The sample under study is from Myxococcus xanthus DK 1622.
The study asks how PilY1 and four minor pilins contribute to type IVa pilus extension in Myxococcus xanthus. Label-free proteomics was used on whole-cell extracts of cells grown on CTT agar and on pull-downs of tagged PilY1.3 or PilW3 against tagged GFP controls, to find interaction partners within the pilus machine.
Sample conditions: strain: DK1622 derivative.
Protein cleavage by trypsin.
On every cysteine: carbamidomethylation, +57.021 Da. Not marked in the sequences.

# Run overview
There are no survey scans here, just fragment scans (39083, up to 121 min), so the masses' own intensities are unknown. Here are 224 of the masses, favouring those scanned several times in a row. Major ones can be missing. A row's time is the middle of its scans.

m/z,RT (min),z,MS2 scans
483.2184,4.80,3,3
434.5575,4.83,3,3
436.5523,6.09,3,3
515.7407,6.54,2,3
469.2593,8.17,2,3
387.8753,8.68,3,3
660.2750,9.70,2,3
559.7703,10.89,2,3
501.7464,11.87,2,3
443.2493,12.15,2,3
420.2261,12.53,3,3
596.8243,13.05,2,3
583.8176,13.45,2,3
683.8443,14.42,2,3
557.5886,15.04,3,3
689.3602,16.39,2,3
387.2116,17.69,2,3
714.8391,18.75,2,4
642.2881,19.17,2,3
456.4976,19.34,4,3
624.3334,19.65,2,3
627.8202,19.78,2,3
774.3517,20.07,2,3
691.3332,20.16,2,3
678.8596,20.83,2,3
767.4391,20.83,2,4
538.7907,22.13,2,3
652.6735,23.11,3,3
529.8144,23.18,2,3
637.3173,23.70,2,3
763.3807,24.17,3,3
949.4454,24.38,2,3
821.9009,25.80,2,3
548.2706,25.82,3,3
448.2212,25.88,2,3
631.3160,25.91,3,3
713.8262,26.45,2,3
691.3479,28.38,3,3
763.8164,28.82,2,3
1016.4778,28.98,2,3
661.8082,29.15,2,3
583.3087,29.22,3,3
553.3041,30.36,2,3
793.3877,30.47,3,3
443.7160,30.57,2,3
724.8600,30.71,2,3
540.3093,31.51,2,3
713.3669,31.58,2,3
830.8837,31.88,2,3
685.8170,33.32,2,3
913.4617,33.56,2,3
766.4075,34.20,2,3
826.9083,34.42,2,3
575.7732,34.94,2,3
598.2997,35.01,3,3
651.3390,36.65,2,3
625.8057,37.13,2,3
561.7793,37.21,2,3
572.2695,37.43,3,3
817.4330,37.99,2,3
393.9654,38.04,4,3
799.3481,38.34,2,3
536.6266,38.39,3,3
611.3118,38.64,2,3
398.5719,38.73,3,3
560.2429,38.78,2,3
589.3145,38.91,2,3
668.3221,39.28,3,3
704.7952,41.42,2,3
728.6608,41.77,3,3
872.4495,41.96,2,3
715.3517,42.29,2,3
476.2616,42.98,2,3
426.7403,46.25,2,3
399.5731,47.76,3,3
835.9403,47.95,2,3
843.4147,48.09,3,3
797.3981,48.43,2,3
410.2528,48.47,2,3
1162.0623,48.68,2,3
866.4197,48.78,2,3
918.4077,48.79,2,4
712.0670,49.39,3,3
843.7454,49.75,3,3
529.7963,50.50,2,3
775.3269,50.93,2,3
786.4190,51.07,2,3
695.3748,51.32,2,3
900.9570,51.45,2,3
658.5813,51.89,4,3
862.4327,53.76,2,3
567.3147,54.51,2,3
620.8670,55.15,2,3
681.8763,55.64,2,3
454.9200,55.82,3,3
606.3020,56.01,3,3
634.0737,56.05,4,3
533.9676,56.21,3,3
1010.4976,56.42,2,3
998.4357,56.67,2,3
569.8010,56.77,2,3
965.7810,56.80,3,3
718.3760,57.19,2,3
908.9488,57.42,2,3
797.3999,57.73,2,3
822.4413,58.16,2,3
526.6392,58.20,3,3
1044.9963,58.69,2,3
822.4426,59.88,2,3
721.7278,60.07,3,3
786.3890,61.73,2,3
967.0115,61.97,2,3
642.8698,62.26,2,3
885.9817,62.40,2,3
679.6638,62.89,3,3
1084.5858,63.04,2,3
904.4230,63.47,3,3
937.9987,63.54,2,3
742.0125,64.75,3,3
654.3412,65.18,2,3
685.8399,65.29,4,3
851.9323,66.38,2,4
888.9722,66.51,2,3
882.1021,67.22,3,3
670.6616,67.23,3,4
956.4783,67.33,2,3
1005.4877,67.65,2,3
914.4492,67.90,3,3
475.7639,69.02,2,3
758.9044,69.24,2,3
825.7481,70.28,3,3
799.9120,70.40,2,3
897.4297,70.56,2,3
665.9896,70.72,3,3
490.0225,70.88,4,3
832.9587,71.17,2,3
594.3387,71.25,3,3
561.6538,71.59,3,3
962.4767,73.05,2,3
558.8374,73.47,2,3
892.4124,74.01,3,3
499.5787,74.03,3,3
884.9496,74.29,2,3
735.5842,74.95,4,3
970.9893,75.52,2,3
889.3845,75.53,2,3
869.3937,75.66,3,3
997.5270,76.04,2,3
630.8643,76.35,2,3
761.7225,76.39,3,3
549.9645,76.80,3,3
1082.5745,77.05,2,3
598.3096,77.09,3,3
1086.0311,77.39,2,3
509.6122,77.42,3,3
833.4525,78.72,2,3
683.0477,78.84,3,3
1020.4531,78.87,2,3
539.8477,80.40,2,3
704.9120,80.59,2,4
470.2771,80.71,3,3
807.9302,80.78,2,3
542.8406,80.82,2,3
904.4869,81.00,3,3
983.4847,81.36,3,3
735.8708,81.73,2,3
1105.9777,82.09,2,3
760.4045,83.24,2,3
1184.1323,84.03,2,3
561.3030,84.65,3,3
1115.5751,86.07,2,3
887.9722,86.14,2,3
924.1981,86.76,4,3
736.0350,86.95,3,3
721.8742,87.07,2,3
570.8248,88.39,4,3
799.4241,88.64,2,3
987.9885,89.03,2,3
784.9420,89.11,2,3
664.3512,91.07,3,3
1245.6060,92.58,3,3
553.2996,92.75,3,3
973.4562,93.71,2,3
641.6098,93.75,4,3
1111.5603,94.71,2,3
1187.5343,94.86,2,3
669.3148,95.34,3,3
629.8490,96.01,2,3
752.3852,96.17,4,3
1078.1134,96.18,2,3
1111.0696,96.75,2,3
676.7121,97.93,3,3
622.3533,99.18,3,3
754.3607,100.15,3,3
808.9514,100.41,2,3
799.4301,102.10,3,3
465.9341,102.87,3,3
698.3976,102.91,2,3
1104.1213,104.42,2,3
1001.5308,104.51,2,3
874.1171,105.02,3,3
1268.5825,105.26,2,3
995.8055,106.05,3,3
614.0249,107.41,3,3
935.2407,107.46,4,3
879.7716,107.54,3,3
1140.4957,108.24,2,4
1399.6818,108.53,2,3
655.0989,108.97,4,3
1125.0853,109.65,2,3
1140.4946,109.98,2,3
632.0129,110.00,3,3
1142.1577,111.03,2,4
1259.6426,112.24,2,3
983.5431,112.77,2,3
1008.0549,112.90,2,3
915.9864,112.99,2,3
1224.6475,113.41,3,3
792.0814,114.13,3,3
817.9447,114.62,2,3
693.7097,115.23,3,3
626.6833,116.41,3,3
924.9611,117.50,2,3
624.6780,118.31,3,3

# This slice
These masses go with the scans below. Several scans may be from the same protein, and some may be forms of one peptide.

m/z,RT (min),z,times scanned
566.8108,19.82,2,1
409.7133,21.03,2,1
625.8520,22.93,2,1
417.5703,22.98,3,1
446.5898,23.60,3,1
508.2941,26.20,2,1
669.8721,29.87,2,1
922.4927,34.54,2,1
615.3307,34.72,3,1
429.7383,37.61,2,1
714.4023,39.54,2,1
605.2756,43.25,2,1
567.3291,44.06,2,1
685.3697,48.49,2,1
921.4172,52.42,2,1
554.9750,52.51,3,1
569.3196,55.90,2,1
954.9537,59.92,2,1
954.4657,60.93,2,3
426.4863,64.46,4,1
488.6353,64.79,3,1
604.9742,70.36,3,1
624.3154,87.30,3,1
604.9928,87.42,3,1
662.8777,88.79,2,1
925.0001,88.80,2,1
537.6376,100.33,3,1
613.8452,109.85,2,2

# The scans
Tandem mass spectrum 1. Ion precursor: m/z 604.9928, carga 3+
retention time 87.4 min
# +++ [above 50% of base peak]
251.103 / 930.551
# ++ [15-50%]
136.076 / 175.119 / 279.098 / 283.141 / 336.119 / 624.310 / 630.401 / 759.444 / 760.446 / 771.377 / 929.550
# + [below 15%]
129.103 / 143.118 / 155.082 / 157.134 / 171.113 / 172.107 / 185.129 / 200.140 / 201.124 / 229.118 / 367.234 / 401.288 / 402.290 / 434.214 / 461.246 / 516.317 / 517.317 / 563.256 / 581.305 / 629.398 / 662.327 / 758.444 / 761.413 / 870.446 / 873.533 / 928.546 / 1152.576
Explained peaks:
175.119  y1 +R
461.246  y4 +NAT
624.310  y5 +Y
771.377  y6 +F
870.446  y7 +V
1152.576  y10 +PGQ
185.129  b2 +LA
758.444  b7
157.134  a2
283.141  int. PGQ
136.076  immonium Y
What it could be:
1) LALYTVPGQVFYNATR [0.99]
Probable second peptide in the scan: DYGLELDLLR/2 at m/z 603.82, with b2 279.098, b3 336.119, y3 401.288, y4 516.317, y5 629.398, y8 928.546

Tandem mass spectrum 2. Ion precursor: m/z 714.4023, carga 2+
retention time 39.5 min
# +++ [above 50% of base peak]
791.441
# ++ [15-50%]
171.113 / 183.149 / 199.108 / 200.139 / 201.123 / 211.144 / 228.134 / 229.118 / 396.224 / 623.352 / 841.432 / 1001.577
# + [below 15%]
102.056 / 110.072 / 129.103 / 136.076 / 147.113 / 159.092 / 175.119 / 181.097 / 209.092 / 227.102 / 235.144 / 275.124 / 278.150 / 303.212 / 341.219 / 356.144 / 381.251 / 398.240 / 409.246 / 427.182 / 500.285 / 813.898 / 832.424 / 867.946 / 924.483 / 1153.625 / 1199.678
Explained peaks:
147.113  y1 +K
398.240  y4 +PGP
623.352  y6 +PQ
791.441  y8 +PA
396.224  y8 2+
1001.577  y10 +PI
1199.678  y12 +PT
229.118  b2 +VE
129.103  y1-H2O
201.123  a2
409.246  int. PTPI
102.056  immonium E
What it could be:
1) VEPTPIPAPQPGPK [0.90]

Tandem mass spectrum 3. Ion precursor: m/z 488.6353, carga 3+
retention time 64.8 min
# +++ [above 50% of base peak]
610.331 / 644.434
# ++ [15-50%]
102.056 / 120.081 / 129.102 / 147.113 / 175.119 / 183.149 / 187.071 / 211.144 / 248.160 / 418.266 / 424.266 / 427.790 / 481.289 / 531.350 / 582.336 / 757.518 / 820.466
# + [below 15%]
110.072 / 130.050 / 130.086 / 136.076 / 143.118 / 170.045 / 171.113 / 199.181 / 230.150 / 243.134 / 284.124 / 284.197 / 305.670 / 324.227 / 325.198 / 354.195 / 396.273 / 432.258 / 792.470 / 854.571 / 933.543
Explained peaks:
147.113  y1 +K
248.160  y2 +T
418.266  y4 +GI
531.350  y5 +L
644.434  y6 +L
757.518  y7 +L
854.571  y8 +P
427.790  y8 2+
325.198  b3 +RPA
424.266  b4 +V
481.289  b5 +G
610.331  b6 +E
305.670  b6 2+
354.195  b7 2+ +P
820.466  b8 +L
933.543  b9 +L
129.102  y1-H2O
130.086  y1-NH3
230.150  y2-H2O
396.273  a4
582.336  a6
792.470  a8
143.118  int. AV-CO
171.113  int. AV
183.149  int. PL-CO
187.071  int. GE
211.144  int. PL
284.124  int. GEP
284.197  int. LLG
324.227  int. PLL
102.056  immonium E
What it could be:
1) RPAVGEPLLLGITK [0.99]

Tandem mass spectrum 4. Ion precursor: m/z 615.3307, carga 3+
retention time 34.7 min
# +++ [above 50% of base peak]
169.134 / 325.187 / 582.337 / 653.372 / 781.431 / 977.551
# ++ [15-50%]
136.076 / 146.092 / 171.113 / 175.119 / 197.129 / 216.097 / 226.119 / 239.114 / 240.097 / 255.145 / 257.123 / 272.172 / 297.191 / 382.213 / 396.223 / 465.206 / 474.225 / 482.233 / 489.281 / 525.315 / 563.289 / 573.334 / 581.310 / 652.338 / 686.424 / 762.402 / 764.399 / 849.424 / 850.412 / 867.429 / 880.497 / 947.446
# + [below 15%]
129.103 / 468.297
Explained peaks:
175.119  y1 +R
272.172  y2 +P
468.297  y4 +PV
525.315  y5 +G
582.337  y6 +G
653.372  y7 +A
781.431  y8 +Q
880.497  y9 +V
977.551  y10 +P
489.281  y10 2+
257.123  b2 +QQ
482.233  b5 +PGA
581.310  b6 +V
652.338  b7 +A
867.429  b9 +SQ
255.145  y2-NH3
764.399  y8-NH3
239.114  b2-H2O
240.097  b2-NH3
465.206  b5-NH3
563.289  b6-H2O
849.424  b9-H2O
850.412  b9-NH3
947.446  b10-NH3
169.134  int. PV-CO
171.113  int. AV
197.129  int. PV
216.097  int. SQ
226.119  int. QP
325.187  int. QPV
396.223  int. PVQA
What it could be:
1) QQPGAVASQPVQAGGPVPR [0.99]

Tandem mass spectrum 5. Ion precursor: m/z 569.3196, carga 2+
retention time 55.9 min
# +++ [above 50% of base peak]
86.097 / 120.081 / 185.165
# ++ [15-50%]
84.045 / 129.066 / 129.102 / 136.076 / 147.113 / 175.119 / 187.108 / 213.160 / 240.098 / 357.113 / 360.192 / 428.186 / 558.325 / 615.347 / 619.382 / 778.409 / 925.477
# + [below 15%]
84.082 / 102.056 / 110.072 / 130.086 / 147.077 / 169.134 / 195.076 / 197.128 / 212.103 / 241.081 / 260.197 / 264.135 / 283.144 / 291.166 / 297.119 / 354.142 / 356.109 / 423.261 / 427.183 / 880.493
Explained peaks:
147.113  y1 +K
291.166  y3 +SG
558.325  y6 +PGL
615.347  y7 +G
778.409  y8 +Y
925.477  y9 +F
213.160  b2 +IV
129.102  y1-H2O
130.086  y1-NH3
187.108  y2-NH3
185.165  a2
212.103  int. GPG
84.082  immonium K-NH3
86.097  immonium L/I
120.081  immonium F
136.076  immonium Y
What it could be:
1) IVFYGPGLSGK [0.99]

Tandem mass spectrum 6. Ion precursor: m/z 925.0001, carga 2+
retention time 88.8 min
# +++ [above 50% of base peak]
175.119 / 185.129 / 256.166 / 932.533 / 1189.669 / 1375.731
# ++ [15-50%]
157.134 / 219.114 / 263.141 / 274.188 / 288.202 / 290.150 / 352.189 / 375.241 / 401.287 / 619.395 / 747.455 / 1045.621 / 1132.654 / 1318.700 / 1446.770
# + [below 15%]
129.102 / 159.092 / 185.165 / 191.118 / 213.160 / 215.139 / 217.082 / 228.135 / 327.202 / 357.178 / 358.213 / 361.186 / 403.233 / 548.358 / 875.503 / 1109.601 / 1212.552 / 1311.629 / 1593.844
Explained peaks:
175.119  y1 +R
288.202  y2 +L
401.287  y3 +L
548.358  y4 +F
619.395  y5 +A
747.455  y6 +Q
875.503  y7 +Q
932.533  y8 +G
1045.621  y9 +L
1132.654  y10 +S
1189.669  y11 +G
1318.700  y12 +E
1375.731  y13 +G
1446.770  y14 +A
1593.844  y15 +F
185.129  b2 +AL
256.166  b3 +A
403.233  b4 +F
157.134  a2
375.241  a4
191.118  int. AF-CO
219.114  int. AF
290.150  int. AFA
What it could be:
1) ALAFAGEGSLGQQAFLLR [0.99]

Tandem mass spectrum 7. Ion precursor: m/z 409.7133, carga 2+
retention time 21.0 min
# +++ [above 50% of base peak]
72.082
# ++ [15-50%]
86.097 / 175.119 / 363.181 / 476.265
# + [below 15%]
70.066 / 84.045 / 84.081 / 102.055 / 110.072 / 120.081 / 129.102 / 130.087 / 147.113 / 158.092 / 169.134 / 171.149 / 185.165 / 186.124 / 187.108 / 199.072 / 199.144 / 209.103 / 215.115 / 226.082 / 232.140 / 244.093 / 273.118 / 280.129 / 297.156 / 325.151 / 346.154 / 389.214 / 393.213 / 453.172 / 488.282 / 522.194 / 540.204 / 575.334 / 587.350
Explained peaks:
175.119  y1 +R
232.140  y2 +G
363.181  y3 +M
476.265  y4 +I
575.334  y5 +V
244.093  b2 +EN
158.092  y1-NH3
215.115  y2-NH3
346.154  y3-NH3
226.082  b2-H2O
325.151  b3-H2O
102.055  a1
72.082  immonium V
84.045  immonium E-H2O
86.097  immonium L/I
What it could be:
1) ENVIMGR [0.99]

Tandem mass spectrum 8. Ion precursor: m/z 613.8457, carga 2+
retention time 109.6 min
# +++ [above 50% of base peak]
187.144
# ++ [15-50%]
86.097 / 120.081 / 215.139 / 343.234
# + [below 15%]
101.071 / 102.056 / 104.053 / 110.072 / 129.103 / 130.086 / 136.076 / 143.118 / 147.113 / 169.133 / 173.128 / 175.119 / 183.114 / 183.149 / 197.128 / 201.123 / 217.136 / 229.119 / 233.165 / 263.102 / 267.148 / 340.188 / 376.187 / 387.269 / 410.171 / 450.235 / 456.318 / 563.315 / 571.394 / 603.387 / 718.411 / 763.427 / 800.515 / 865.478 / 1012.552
Explained peaks:
147.113  y1 +K
343.234  y3 +PV
456.318  y4 +L
603.387  y5 +F
718.411  y6 +D
865.478  y7 +F
1012.552  y8 +F
563.315  y9 2+ +L
215.139  b2 +TL
129.103  y1-H2O
130.086  y1-NH3
197.128  b2-H2O
187.144  a2
263.102  int. FD
376.187  int. DFL
410.171  int. FFD
86.097  immonium L/I
120.081  immonium F
What it could be:
1) TLFFDFLPVK [0.99]

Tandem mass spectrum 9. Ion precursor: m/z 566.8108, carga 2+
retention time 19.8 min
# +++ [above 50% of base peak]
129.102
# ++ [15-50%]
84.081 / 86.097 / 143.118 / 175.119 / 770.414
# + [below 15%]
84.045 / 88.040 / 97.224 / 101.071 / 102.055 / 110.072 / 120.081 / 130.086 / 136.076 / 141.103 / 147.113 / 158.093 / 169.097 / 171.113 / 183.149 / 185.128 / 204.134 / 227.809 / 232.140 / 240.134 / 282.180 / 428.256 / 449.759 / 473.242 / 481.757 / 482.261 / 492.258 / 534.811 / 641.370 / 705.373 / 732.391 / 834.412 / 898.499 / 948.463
Explained peaks:
175.119  y1 +R
232.140  y2 +G
492.258  y4 +IM(+15.99)
705.373  y6 +NV
834.412  y7 +E
481.757  y8 2+ +K
171.113  b2 +GL
428.256  b4 +KE
641.370  b6 +NV
158.093  y1-NH3
770.414  y7-CH4SO
449.759  y8-CH4SO 2+
473.242  y8-NH3 2+
282.180  b3-NH3
143.118  a2
534.811  parent-CH4SO 2+
84.045  immonium E-H2O
84.081  immonium K-NH3
86.097  immonium L/I
102.055  immonium E
482.261  y8 2+ isotope
What it could be:
1) GLKENVIM(+15.99)GR [0.99]

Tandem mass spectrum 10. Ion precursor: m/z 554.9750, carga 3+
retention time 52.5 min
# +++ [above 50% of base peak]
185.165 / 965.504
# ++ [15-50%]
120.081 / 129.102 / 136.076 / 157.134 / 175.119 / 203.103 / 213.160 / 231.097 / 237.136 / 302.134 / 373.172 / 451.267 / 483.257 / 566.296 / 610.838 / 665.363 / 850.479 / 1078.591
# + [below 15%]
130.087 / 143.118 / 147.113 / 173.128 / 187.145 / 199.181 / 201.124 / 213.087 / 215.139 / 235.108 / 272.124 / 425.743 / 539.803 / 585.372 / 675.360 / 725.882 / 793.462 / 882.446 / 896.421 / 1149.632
Explained peaks:
175.119  y1 +R
451.267  y3 +YL
566.296  y4 +D
665.363  y5 +V
793.462  y6 +K
850.479  y7 +G
425.743  y7 2+
965.504  y8 +N(+0.98)
483.257  y8 2+
1078.591  y9 +I
539.803  y9 2+
1149.632  y10 +A
610.838  y11 2+ +A
675.360  y12 2+ +E
725.882  y13 2+ +T
213.160  b2 +VL
185.165  a2
187.145  int. LT-CO
203.103  int. TE-CO
213.087  int. TE-H2O
215.139  int. LT
231.097  int. TE
272.124  int. EAA
302.134  int. TEA
373.172  int. TEAA
136.076  immonium Y
What it could be:
1) VLTEAAIN(+0.98)GKVDYLR [0.99]

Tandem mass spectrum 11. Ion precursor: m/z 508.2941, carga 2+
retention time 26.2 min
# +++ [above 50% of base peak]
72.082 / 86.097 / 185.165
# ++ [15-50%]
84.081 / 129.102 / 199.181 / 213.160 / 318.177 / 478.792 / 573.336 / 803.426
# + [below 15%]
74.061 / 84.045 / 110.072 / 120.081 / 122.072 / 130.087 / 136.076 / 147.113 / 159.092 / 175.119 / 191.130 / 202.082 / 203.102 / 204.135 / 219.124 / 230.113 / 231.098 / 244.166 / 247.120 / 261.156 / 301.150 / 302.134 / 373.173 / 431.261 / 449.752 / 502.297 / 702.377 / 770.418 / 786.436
Against scan 10, this peptide measures about 647.33 Da lighter. Shared peaks include scan 10's b2. Moved by the same mass: that scan's y8 to 318.177 (y3 here), y9 to 431.261 (y4 here), y10 to 502.297 (y5 here).
Explained peaks:
147.113  y1 +K
204.135  y2 +G
318.177  y3 +N
431.261  y4 +I
502.297  y5 +A
573.336  y6 +A
702.377  y7 +E
803.426  y8 +T
213.160  b2 +VL
129.102  y1-H2O
130.087  y1-NH3
301.150  y3-NH3
449.752  y9-H2O 2+
185.165  a2
203.102  int. TE-CO
231.098  int. TE
302.134  int. TEA
373.173  int. TEAA
72.082  immonium V
74.061  immonium T
84.045  immonium E-H2O
84.081  immonium K-NH3
86.097  immonium L/I
What it could be:
1) VLTEAAINGK [0.99]

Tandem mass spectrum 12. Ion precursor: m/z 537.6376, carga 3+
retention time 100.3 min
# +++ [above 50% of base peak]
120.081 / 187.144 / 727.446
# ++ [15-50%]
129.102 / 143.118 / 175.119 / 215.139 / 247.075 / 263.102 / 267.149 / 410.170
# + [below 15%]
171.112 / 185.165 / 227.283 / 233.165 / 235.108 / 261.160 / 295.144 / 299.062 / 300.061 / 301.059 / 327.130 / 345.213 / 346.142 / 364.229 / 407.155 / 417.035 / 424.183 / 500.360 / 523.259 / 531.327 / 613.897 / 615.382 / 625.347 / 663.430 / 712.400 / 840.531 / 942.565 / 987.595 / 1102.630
Compared with scan 8, the neutral mass is about 384.21 Da heavier. Recurring here: scan 8's b2. Shifted by that mass: scan 8's y1 to 531.327 (y4 here), y3 to 727.446 (y6 here), y4 to 840.531 (y7 here), y5 to 987.595 (y8 here), y6 to 1102.630 (y9 here).
Explained peaks:
175.119  y1 +R
531.327  y4 +KVE
727.446  y6 +PV
364.229  y6 2+
840.531  y7 +L
987.595  y8 +F
1102.630  y9 +D
625.347  y10 2+ +F
215.139  b2 +TL
187.144  a2
233.165  int. LF-CO
235.108  int. FD-CO
261.160  int. LF
263.102  int. FD
267.149  int. FF-CO
295.144  int. FF
410.170  int. FFD
523.259  int. LFFD
120.081  immonium F
What it could be:
1) TLFFDFLPVKVER [0.99]

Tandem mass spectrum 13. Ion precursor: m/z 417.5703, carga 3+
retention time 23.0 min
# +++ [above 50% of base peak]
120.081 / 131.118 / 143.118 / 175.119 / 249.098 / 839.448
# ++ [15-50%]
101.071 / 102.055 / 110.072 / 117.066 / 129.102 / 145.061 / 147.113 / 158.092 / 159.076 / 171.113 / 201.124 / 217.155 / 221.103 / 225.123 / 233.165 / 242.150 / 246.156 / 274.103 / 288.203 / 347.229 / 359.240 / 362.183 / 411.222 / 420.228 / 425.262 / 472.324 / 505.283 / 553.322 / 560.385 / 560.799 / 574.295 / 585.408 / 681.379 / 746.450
Explained peaks:
175.119  y1 +R
288.203  y2 +L
425.262  y3 +H
553.322  y4 +Q
681.379  y5 +Q
839.448  y7 +GT
420.228  y7 2+
505.283  y9 2+ +GL
242.150  b2 +LQ
158.092  y1-NH3
411.222  y7-H2O 2+
560.799  y10-NH3 2+
225.123  b2-NH3
101.071  immonium Q
110.072  immonium H
What it could be:
1) LQGLGTQQHLR [0.99]

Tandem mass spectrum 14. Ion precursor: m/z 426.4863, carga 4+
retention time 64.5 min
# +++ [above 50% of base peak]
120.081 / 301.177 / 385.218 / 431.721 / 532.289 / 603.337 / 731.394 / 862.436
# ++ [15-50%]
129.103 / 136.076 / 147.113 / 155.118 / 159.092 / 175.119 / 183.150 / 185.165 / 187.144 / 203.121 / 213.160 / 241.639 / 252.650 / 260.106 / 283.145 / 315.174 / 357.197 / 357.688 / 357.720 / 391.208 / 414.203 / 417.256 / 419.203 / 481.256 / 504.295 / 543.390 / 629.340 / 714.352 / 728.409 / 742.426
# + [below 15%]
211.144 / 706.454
Explained peaks:
175.119  y1 +R
417.256  y3 +NK
603.337  y4 +W
731.394  y5 +Q
862.436  y6 +M
431.721  y6 2+
481.256  y7 2+ +V
385.218  b3 +LDR
532.289  b4 +F
629.340  b5 +P
315.174  b5 2+
742.426  b6 +L
357.688  y5-NH3 2+
504.295  a4
183.150  int. PL-CO
185.165  int. LV-CO
211.144  int. PL
213.160  int. LV
260.106  int. MQ
419.203  int. DRF
120.081  immonium F
159.092  immonium W
What it could be:
1) LDRFPLVMQWNKR [0.99]

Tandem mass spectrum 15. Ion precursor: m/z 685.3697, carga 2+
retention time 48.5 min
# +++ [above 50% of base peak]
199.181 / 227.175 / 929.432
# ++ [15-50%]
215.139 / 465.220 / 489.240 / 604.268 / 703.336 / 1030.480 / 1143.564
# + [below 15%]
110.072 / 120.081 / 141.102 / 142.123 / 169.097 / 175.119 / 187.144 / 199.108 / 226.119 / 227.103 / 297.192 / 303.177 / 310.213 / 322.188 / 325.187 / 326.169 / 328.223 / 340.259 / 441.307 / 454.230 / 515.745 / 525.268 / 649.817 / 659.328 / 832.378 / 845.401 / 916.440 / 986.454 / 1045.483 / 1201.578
Explained peaks:
175.119  y1 +R
303.177  y2 +Q
489.240  y4 +GE
604.268  y5 +N(+0.98)
703.336  y6 +V
832.378  y7 +E
929.432  y8 +P
465.220  y8 2+
1030.480  y9 +T
515.745  y9 2+
1143.564  y10 +I
227.175  b2 +LI
340.259  b3 +I
441.307  b4 +T
199.181  a2
187.144  int. IT-CO
199.108  int. TP
215.139  int. IT
227.103  int. PE
310.213  int. IIT-H2O
326.169  int. PEV
328.223  int. IIT
What it could be:
1) LIITPEVN(+0.98)GEQR [0.99]

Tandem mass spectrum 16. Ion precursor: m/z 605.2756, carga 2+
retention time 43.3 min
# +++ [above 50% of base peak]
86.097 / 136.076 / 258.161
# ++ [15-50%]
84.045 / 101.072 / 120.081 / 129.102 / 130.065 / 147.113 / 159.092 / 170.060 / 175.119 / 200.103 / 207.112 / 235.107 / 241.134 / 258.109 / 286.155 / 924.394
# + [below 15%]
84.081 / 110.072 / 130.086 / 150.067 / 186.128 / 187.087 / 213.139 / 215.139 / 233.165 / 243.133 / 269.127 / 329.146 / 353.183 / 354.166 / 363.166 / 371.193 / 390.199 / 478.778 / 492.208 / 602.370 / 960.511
Explained peaks:
147.113  y1 +K
390.199  y3 +NE
924.394  y7
286.155  b2 +WV
129.102  y1-H2O
130.086  y1-NH3
258.161  a2
84.045  immonium E-H2O
84.081  immonium K-NH3
120.081  immonium F
159.092  immonium W
What it could be:
1) WVFEEENEK [0.90]

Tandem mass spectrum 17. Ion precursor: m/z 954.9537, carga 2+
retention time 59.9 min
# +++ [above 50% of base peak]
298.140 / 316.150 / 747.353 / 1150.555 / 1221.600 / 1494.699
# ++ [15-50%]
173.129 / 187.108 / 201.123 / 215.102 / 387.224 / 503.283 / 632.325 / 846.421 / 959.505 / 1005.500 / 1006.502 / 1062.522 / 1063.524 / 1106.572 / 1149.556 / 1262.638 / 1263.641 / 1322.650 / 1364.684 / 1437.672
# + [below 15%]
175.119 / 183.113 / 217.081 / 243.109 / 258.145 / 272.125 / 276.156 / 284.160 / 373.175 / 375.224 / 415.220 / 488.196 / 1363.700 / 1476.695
Explained peaks:
276.156  y2 +EK
375.224  y3 +V
503.283  y4 +Q
632.325  y5 +E
747.353  y6 +D
846.421  y7 +V
959.505  y8 +L
1106.572  y9 +F
1221.600  y10 +N(+0.98)
1322.650  y11 +T
1437.672  y12 +D
1494.699  y13 +G
201.123  b2 +VT
316.150  b3 +D
415.220  b4 +V
258.145  y2-H2O
1476.695  y13-H2O
183.113  b2-H2O
298.140  b3-H2O
173.129  a2
387.224  a4
187.108  int. DV-CO
215.102  int. DV
217.081  int. TD
272.125  int. DVG
373.175  int. TDVG
What it could be:
1) VTDVGDTN(+0.98)FLVDEQVEK [0.99]

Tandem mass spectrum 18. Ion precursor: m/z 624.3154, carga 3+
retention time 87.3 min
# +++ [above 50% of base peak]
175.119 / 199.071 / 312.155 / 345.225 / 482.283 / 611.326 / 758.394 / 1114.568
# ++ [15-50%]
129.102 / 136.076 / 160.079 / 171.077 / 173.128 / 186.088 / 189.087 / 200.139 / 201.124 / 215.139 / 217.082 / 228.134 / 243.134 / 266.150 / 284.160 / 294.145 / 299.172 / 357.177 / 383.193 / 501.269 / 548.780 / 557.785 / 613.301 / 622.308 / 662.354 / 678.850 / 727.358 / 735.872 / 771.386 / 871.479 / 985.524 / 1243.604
Explained peaks:
175.119  y1 +R
345.225  y3 +GI
482.283  y4 +H
611.326  y5 +E
758.394  y6 +F
871.479  y7 +L
985.524  y8 +N
1114.568  y9 +E
557.785  y9 2+
1243.604  y10 +E
622.308  y10 2+
678.850  y11 2+ +L
735.872  y12 2+ +N
771.386  y13 2+ +A
217.082  b2 +ES
548.780  y9-H2O 2+
613.301  y10-H2O 2+
727.358  y12-NH3 2+
199.071  b2-H2O
312.155  b3-H2O
383.193  b4-H2O
189.087  a2
173.128  int. SL-CO
186.088  int. AN
200.139  int. NL-CO
201.124  int. SL
215.139  int. LE-CO
228.134  int. NL
243.134  int. LE
299.172  int. LAN
357.177  int. NLE
What it could be:
1) ESLANLEENLFEHGIR [0.99]

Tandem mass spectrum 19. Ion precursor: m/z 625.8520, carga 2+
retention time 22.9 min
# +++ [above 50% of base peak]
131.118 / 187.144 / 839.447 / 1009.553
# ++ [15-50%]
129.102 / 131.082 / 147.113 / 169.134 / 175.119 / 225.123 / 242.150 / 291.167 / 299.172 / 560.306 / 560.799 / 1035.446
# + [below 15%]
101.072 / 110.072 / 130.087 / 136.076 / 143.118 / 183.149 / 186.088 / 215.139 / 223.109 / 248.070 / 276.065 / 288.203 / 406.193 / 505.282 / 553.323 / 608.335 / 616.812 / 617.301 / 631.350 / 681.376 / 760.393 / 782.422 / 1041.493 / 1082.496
The same neutral mass as scan 13, at another charge and at about the same time. The peaks in common include scan 13's b2, y1, y2, y4, y5, y7 and y9 2+.
Explained peaks:
175.119  y1 +R
288.203  y2 +L
553.323  y4 +QH
681.376  y5 +Q
782.422  y6 +T
839.447  y7 +G
1009.553  y9 +GL
505.282  y9 2+
242.150  b2 +LQ
299.172  b3 +G
560.306  y10-H2O 2+
560.799  y10-NH3 2+
225.123  b2-NH3
186.088  int. QG
101.072  immonium Q
110.072  immonium H
What it could be:
1) LQGLGTQQHLR [0.99]

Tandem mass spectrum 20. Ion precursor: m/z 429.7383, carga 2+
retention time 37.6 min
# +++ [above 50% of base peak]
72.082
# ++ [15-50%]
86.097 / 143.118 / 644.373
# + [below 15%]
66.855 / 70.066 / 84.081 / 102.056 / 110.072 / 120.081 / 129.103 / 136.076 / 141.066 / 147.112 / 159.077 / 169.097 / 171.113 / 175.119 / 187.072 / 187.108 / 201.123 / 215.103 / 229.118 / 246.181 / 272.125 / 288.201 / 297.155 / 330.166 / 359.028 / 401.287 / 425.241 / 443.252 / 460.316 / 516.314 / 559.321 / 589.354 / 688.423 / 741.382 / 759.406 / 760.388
Explained peaks:
175.119  y1 +R
288.201  y2 +L
401.287  y3 +L
516.314  y4 +D
644.373  y6 +GA
759.406  y7 +D
215.103  b2 +VD
272.125  b3 +G
187.108  a2
159.077  int. AD-CO
187.072  int. AD
201.123  int. DL-CO
229.118  int. DL
72.082  immonium V
86.097  immonium L/I
What it could be:
1) VDGADLLR [0.99]

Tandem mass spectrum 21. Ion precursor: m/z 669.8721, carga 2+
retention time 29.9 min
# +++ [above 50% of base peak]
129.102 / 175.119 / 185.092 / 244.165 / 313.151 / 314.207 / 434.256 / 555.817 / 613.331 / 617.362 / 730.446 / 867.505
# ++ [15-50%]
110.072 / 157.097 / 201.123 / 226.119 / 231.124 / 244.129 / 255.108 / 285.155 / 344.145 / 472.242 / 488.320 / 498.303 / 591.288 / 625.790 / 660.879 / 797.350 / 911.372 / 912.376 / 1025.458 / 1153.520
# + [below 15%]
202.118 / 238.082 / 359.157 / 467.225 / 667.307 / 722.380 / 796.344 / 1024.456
Explained peaks:
175.119  y1 +R
488.320  y4 +TIV
617.362  y5 +E
730.446  y6 +I
867.505  y7 +H
434.256  y7 2+
498.303  y8 2+ +K
555.817  y9 2+ +D
613.331  y10 2+ +N(+0.98)
344.145  b3 +IN(+0.98)D
472.242  b4 +K
722.380  b6 +HI
591.288  b5-H2O
201.123  a2
244.129  int. DK
314.207  int. TIV
359.157  int. N(+0.98)DK
110.072  immonium H
What it could be:
1) IN(+0.98)DKHIETIVR [0.99]

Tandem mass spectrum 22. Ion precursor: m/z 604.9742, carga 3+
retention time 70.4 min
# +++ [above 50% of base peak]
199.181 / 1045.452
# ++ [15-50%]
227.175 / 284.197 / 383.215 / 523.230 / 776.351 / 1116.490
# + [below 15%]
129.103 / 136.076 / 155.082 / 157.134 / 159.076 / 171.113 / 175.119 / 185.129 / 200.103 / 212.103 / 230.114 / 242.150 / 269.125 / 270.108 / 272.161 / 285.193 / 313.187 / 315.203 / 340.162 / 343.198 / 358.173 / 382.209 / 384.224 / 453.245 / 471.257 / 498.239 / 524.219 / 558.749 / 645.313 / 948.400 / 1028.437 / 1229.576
Explained peaks:
175.119  y1 +R
383.215  y3 +HA
498.239  y4 +D
645.313  y5 +F
776.351  y6 +M
948.400  y8 +GD
1045.452  y9 +P
523.230  y9 2+
1116.490  y10 +A
558.749  y10 2+
1229.576  y11 +L
227.175  b2 +LL
284.197  b3 +G
199.181  a2
155.082  int. PG
157.134  int. AL-CO
159.076  int. AS
171.113  int. LG
185.129  int. AL
200.103  int. GAA
212.103  int. AAS-H2O
230.114  int. AAS
242.150  int. LGA
270.108  int. PGD
272.161  int. SAL
313.187  int. LGAA
343.198  int. ASAL
What it could be:
1) LLGAASALAPGDMFDHAR [0.99]

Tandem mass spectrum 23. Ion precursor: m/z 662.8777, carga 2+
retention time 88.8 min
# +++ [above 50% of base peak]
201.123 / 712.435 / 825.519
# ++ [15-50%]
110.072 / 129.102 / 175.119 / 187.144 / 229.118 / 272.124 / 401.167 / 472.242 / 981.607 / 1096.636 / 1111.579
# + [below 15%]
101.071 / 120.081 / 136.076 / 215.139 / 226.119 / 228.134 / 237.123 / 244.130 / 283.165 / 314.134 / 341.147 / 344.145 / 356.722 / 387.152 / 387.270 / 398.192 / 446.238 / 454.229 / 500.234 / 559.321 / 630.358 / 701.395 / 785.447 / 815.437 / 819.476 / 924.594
Explained peaks:
175.119  y1 +R
387.270  y3 +VL
712.435  y6 +PVE
356.722  y6 2+
825.519  y7 +L
924.594  y8 +V
981.607  y9 +G
1096.636  y10 +D
229.118  b2 +DL
344.145  b3 +D
401.167  b4 +G
500.234  b5 +V
201.123  a2
472.242  a5
272.124  int. DGV
What it could be:
1) DLDGVLPVEVLR [0.99]
Probable second peptide in the scan: DLADQSNMLAINAAIEAAR/3 at m/z 663.00, with y4 446.238, y5 559.321, y6 630.358, y7 701.395, y8 815.437

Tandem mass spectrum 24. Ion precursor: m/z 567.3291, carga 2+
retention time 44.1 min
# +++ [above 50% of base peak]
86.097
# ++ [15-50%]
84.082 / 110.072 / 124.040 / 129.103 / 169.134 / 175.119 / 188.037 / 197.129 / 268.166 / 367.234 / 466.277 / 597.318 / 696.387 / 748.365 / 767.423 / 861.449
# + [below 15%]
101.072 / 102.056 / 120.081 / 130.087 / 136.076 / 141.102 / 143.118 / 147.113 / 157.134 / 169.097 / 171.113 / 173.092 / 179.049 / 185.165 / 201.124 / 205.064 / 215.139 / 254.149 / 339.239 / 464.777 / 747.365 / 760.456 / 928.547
Explained peaks:
175.119  y1 +R
466.277  y4 +PPP
597.318  y5 +M
696.387  y6 +V
767.423  y7 +A
171.113  b2 +VA
268.166  b3 +P
367.234  b4 +V
143.118  a2
339.239  a4
What it could be:
1) VAPVAVMPPPR [0.99]

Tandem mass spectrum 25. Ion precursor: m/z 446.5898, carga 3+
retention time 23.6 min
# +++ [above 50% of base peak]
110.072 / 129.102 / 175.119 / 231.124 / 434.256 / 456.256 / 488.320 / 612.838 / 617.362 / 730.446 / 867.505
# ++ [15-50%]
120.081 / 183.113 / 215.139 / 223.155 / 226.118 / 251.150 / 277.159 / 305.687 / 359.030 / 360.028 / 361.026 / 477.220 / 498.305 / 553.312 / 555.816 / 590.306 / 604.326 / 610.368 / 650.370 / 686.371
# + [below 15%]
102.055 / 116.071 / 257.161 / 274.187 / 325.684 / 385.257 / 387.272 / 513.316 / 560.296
Compared with scan 21, this peptide measures about 0.98 Da lighter. Recurring here: that scan's y1, y4, y5, y6, y7, y7 2+, y8 2+ and y9 2+. Moved by the same mass, divided by the ion's charge: scan 21's y10 2+ to 612.838.
Explained peaks:
175.119  y1 +R
274.187  y2 +V
387.272  y3 +I
488.320  y4 +T
617.362  y5 +E
730.446  y6 +I
867.505  y7 +H
434.256  y7 2+
498.305  y8 2+ +K
555.816  y9 2+ +D
612.838  y10 2+ +N
257.161  y2-NH3
604.326  y10-NH3 2+
590.306  b5-H2O
215.139  int. TI
223.155  int. HI-CO
251.150  int. HI
102.055  immonium E
110.072  immonium H
What it could be:
1) INDKHIETIVR [0.99]

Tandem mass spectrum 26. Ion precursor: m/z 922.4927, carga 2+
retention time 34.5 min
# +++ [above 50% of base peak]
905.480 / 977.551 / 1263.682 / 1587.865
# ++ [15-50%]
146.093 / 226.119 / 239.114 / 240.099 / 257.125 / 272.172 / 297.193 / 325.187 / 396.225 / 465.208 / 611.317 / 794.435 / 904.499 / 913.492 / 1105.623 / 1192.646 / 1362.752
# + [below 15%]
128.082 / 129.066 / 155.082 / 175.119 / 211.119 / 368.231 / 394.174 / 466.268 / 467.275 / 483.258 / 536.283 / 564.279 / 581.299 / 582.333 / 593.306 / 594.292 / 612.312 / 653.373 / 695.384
The same neutral mass as scan 4, at another charge and at about the same time. Shared peaks include that scan's b2, b6, y1, y2, y6, y7 and y10.
Explained peaks:
175.119  y1 +R
272.172  y2 +P
582.333  y6
653.373  y7 +A
977.551  y10 +PVQ
1105.623  y11 +Q
1192.646  y12 +S
1263.682  y13 +A
1362.752  y14 +V
1587.865  y17 +PGA
794.435  y17 2+
257.125  b2 +QQ
581.299  b6
239.114  b2-H2O
240.099  b2-NH3
394.174  b4-NH3
465.208  b5-NH3
564.279  b6-NH3
913.492  parent-H2O 2+
129.066  int. GA
155.082  int. PG
226.119  int. QP
325.187  int. QPV
396.225  int. PVQA
483.258  int. PGAVAS
What it could be:
1) QQPGAVASQPVQAGGPVPR [0.99]

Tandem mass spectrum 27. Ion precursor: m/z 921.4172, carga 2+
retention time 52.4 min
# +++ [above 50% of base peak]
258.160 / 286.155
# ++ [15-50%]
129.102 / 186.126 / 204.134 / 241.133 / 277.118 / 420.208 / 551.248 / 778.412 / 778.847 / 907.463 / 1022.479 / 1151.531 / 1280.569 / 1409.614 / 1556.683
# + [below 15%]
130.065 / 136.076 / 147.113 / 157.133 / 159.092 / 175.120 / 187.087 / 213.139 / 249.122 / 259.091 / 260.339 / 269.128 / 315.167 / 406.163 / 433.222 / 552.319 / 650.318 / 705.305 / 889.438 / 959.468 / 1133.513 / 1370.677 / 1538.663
Compared with scan 16, this peptide measures about 632.28 Da heavier. Shared peaks include that scan's b2 and y1. Shifted by that mass: scan 16's y3 to 1022.479 (y9 here), y7 to 1556.683 (y13 here).
Explained peaks:
147.113  y1 +K
204.134  y2 +G
420.208  y4 +SE
551.248  y5 +M
650.318  y6 +V
778.412  y7 +K
907.463  y8 +E
1022.479  y9 +N(+0.98)
1151.531  y10 +E
1280.569  y11 +E
1409.614  y12 +E
705.305  y12 2+
1556.683  y13 +F
778.847  y13 2+
286.155  b2 +WV
433.222  b3 +F
129.102  y1-H2O
315.167  y3-H2O
889.438  y8-H2O
1133.513  y10-H2O
1538.663  y13-H2O
258.160  a2
249.122  int. FE-CO
259.091  int. EE
277.118  int. FE
406.163  int. FEE
159.092  immonium W
What it could be:
1) WVFEEEN(+0.98)EKVMSEGK [0.99]

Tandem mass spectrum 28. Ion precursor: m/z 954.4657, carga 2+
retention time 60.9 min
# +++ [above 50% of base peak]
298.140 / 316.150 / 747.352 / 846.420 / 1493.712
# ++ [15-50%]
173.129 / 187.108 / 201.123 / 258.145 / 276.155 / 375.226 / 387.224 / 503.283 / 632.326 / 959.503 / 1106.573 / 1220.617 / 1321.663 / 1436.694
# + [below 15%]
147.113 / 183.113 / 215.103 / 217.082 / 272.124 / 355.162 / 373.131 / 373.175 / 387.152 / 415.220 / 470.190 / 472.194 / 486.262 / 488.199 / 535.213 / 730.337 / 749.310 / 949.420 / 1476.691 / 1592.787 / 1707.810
Compared with scan 17, this peptide measures about 0.98 Da lighter. Shared peaks include scan 17's y2, y3, y4, y5, y6, y7, y8 and y9. Moved by the same mass: that scan's y10 to 1220.617, y11 to 1321.663, y12 to 1436.694, y13 to 1493.712.
Explained peaks:
147.113  y1 +K
276.155  y2 +E
375.226  y3 +V
503.283  y4 +Q
632.326  y5 +E
747.352  y6 +D
846.420  y7 +V
959.503  y8 +L
1106.573  y9 +F
1220.617  y10 +N
1321.663  y11 +T
1436.694  y12 +D
1493.712  y13 +G
1592.787  y14 +V
1707.810  y15 +D
201.123  b2 +VT
316.150  b3 +D
415.220  b4 +V
949.420  b9
258.145  y2-H2O
1476.691  y13-NH3
183.113  b2-H2O
298.140  b3-H2O
173.129  a2
387.224  a4
187.108  int. DV-CO
215.103  int. DV
217.082  int. TD
272.124  int. DVG
373.175  int. TDVG
387.152  int. DVGD
What it could be:
1) VTDVGDTNFLVDEQVEK [0.99]

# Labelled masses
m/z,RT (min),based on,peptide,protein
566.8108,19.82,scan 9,GLKENVIM(+15.99)GR,rpoC
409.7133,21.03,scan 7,ENVIMGR,rpoC
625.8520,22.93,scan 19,LQGLGTQQHLR,GTP-binding protein (Q1D8W2)
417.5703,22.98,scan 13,LQGLGTQQHLR,GTP-binding protein (Q1D8W2)
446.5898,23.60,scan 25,INDKHIETIVR,rpoC
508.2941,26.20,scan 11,VLTEAAINGK,rpoC
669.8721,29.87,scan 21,IN(+0.98)DKHIETIVR,rpoC
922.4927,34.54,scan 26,QQPGAVASQPVQAGGPVPR,GTP-binding protein (Q1D8W2)
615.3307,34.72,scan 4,QQPGAVASQPVQAGGPVPR,GTP-binding protein (Q1D8W2)
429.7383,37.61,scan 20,VDGADLLR,GTP-binding protein (Q1D8W2)
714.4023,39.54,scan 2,VEPTPIPAPQPGPK,GTP-binding protein (Q1D8W2)
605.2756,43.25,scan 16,WVFEEENEK,rpoC
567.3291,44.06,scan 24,VAPVAVMPPPR,GTP-binding protein (Q1D8W2)
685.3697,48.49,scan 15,LIITPEVN(+0.98)GEQR,rpoC
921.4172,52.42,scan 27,WVFEEEN(+0.98)EKVMSEGK,rpoC
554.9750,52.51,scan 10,VLTEAAIN(+0.98)GKVDYLR,rpoC
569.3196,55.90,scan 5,IVFYGPGLSGK,GTP-binding protein (Q1D8W2)
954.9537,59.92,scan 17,VTDVGDTN(+0.98)FLVDEQVEK,rpoC
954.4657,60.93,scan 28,VTDVGDTNFLVDEQVEK,rpoC
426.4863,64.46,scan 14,LDRFPLVMQWNKR,GTP-binding protein (Q1D8W2)
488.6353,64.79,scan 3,RPAVGEPLLLGITK,rpoC
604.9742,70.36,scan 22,LLGAASALAPGDMFDHAR,GTP-binding protein (Q1D8W2)
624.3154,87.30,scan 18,ESLANLEENLFEHGIR,GTP-binding protein (Q1D8W2)
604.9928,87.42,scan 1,LALYTVPGQVFYNATR,GTP-binding protein (Q1D8W2)
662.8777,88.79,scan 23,DLDGVLPVEVLR,GTP-binding protein (Q1D8W2)
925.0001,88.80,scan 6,ALAFAGEGSLGQQAFLLR,GTP-binding protein (Q1D8W2)
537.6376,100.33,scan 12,TLFFDFLPVKVER,GTP-binding protein (Q1D8W2)
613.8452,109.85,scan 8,TLFFDFLPVK,GTP-binding protein (Q1D8W2)

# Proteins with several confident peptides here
- Scans 1, 2, 4, 5, 6, 8, 12, 13, 14, 18, 19, 20, 22, 23, 24 and 26: 14 peptides of GTP-binding protein (MXAN_2694, Q1D8W2). These scans cover residues 15-25, 54-66, 74-89, 115-155, 223-284 and 309-345 of its 372 residues.
- Scans 3, 7, 9, 10, 11, 15, 16, 17, 21, 25, 27 and 28: 10 peptides of DNA-directed RNA polymerase subunit beta' (rpoC, Q1D7U2). These scans cover residues 1161-1172, 1239-1249, 1257-1302 and 1322-1346 of its 1403 residues.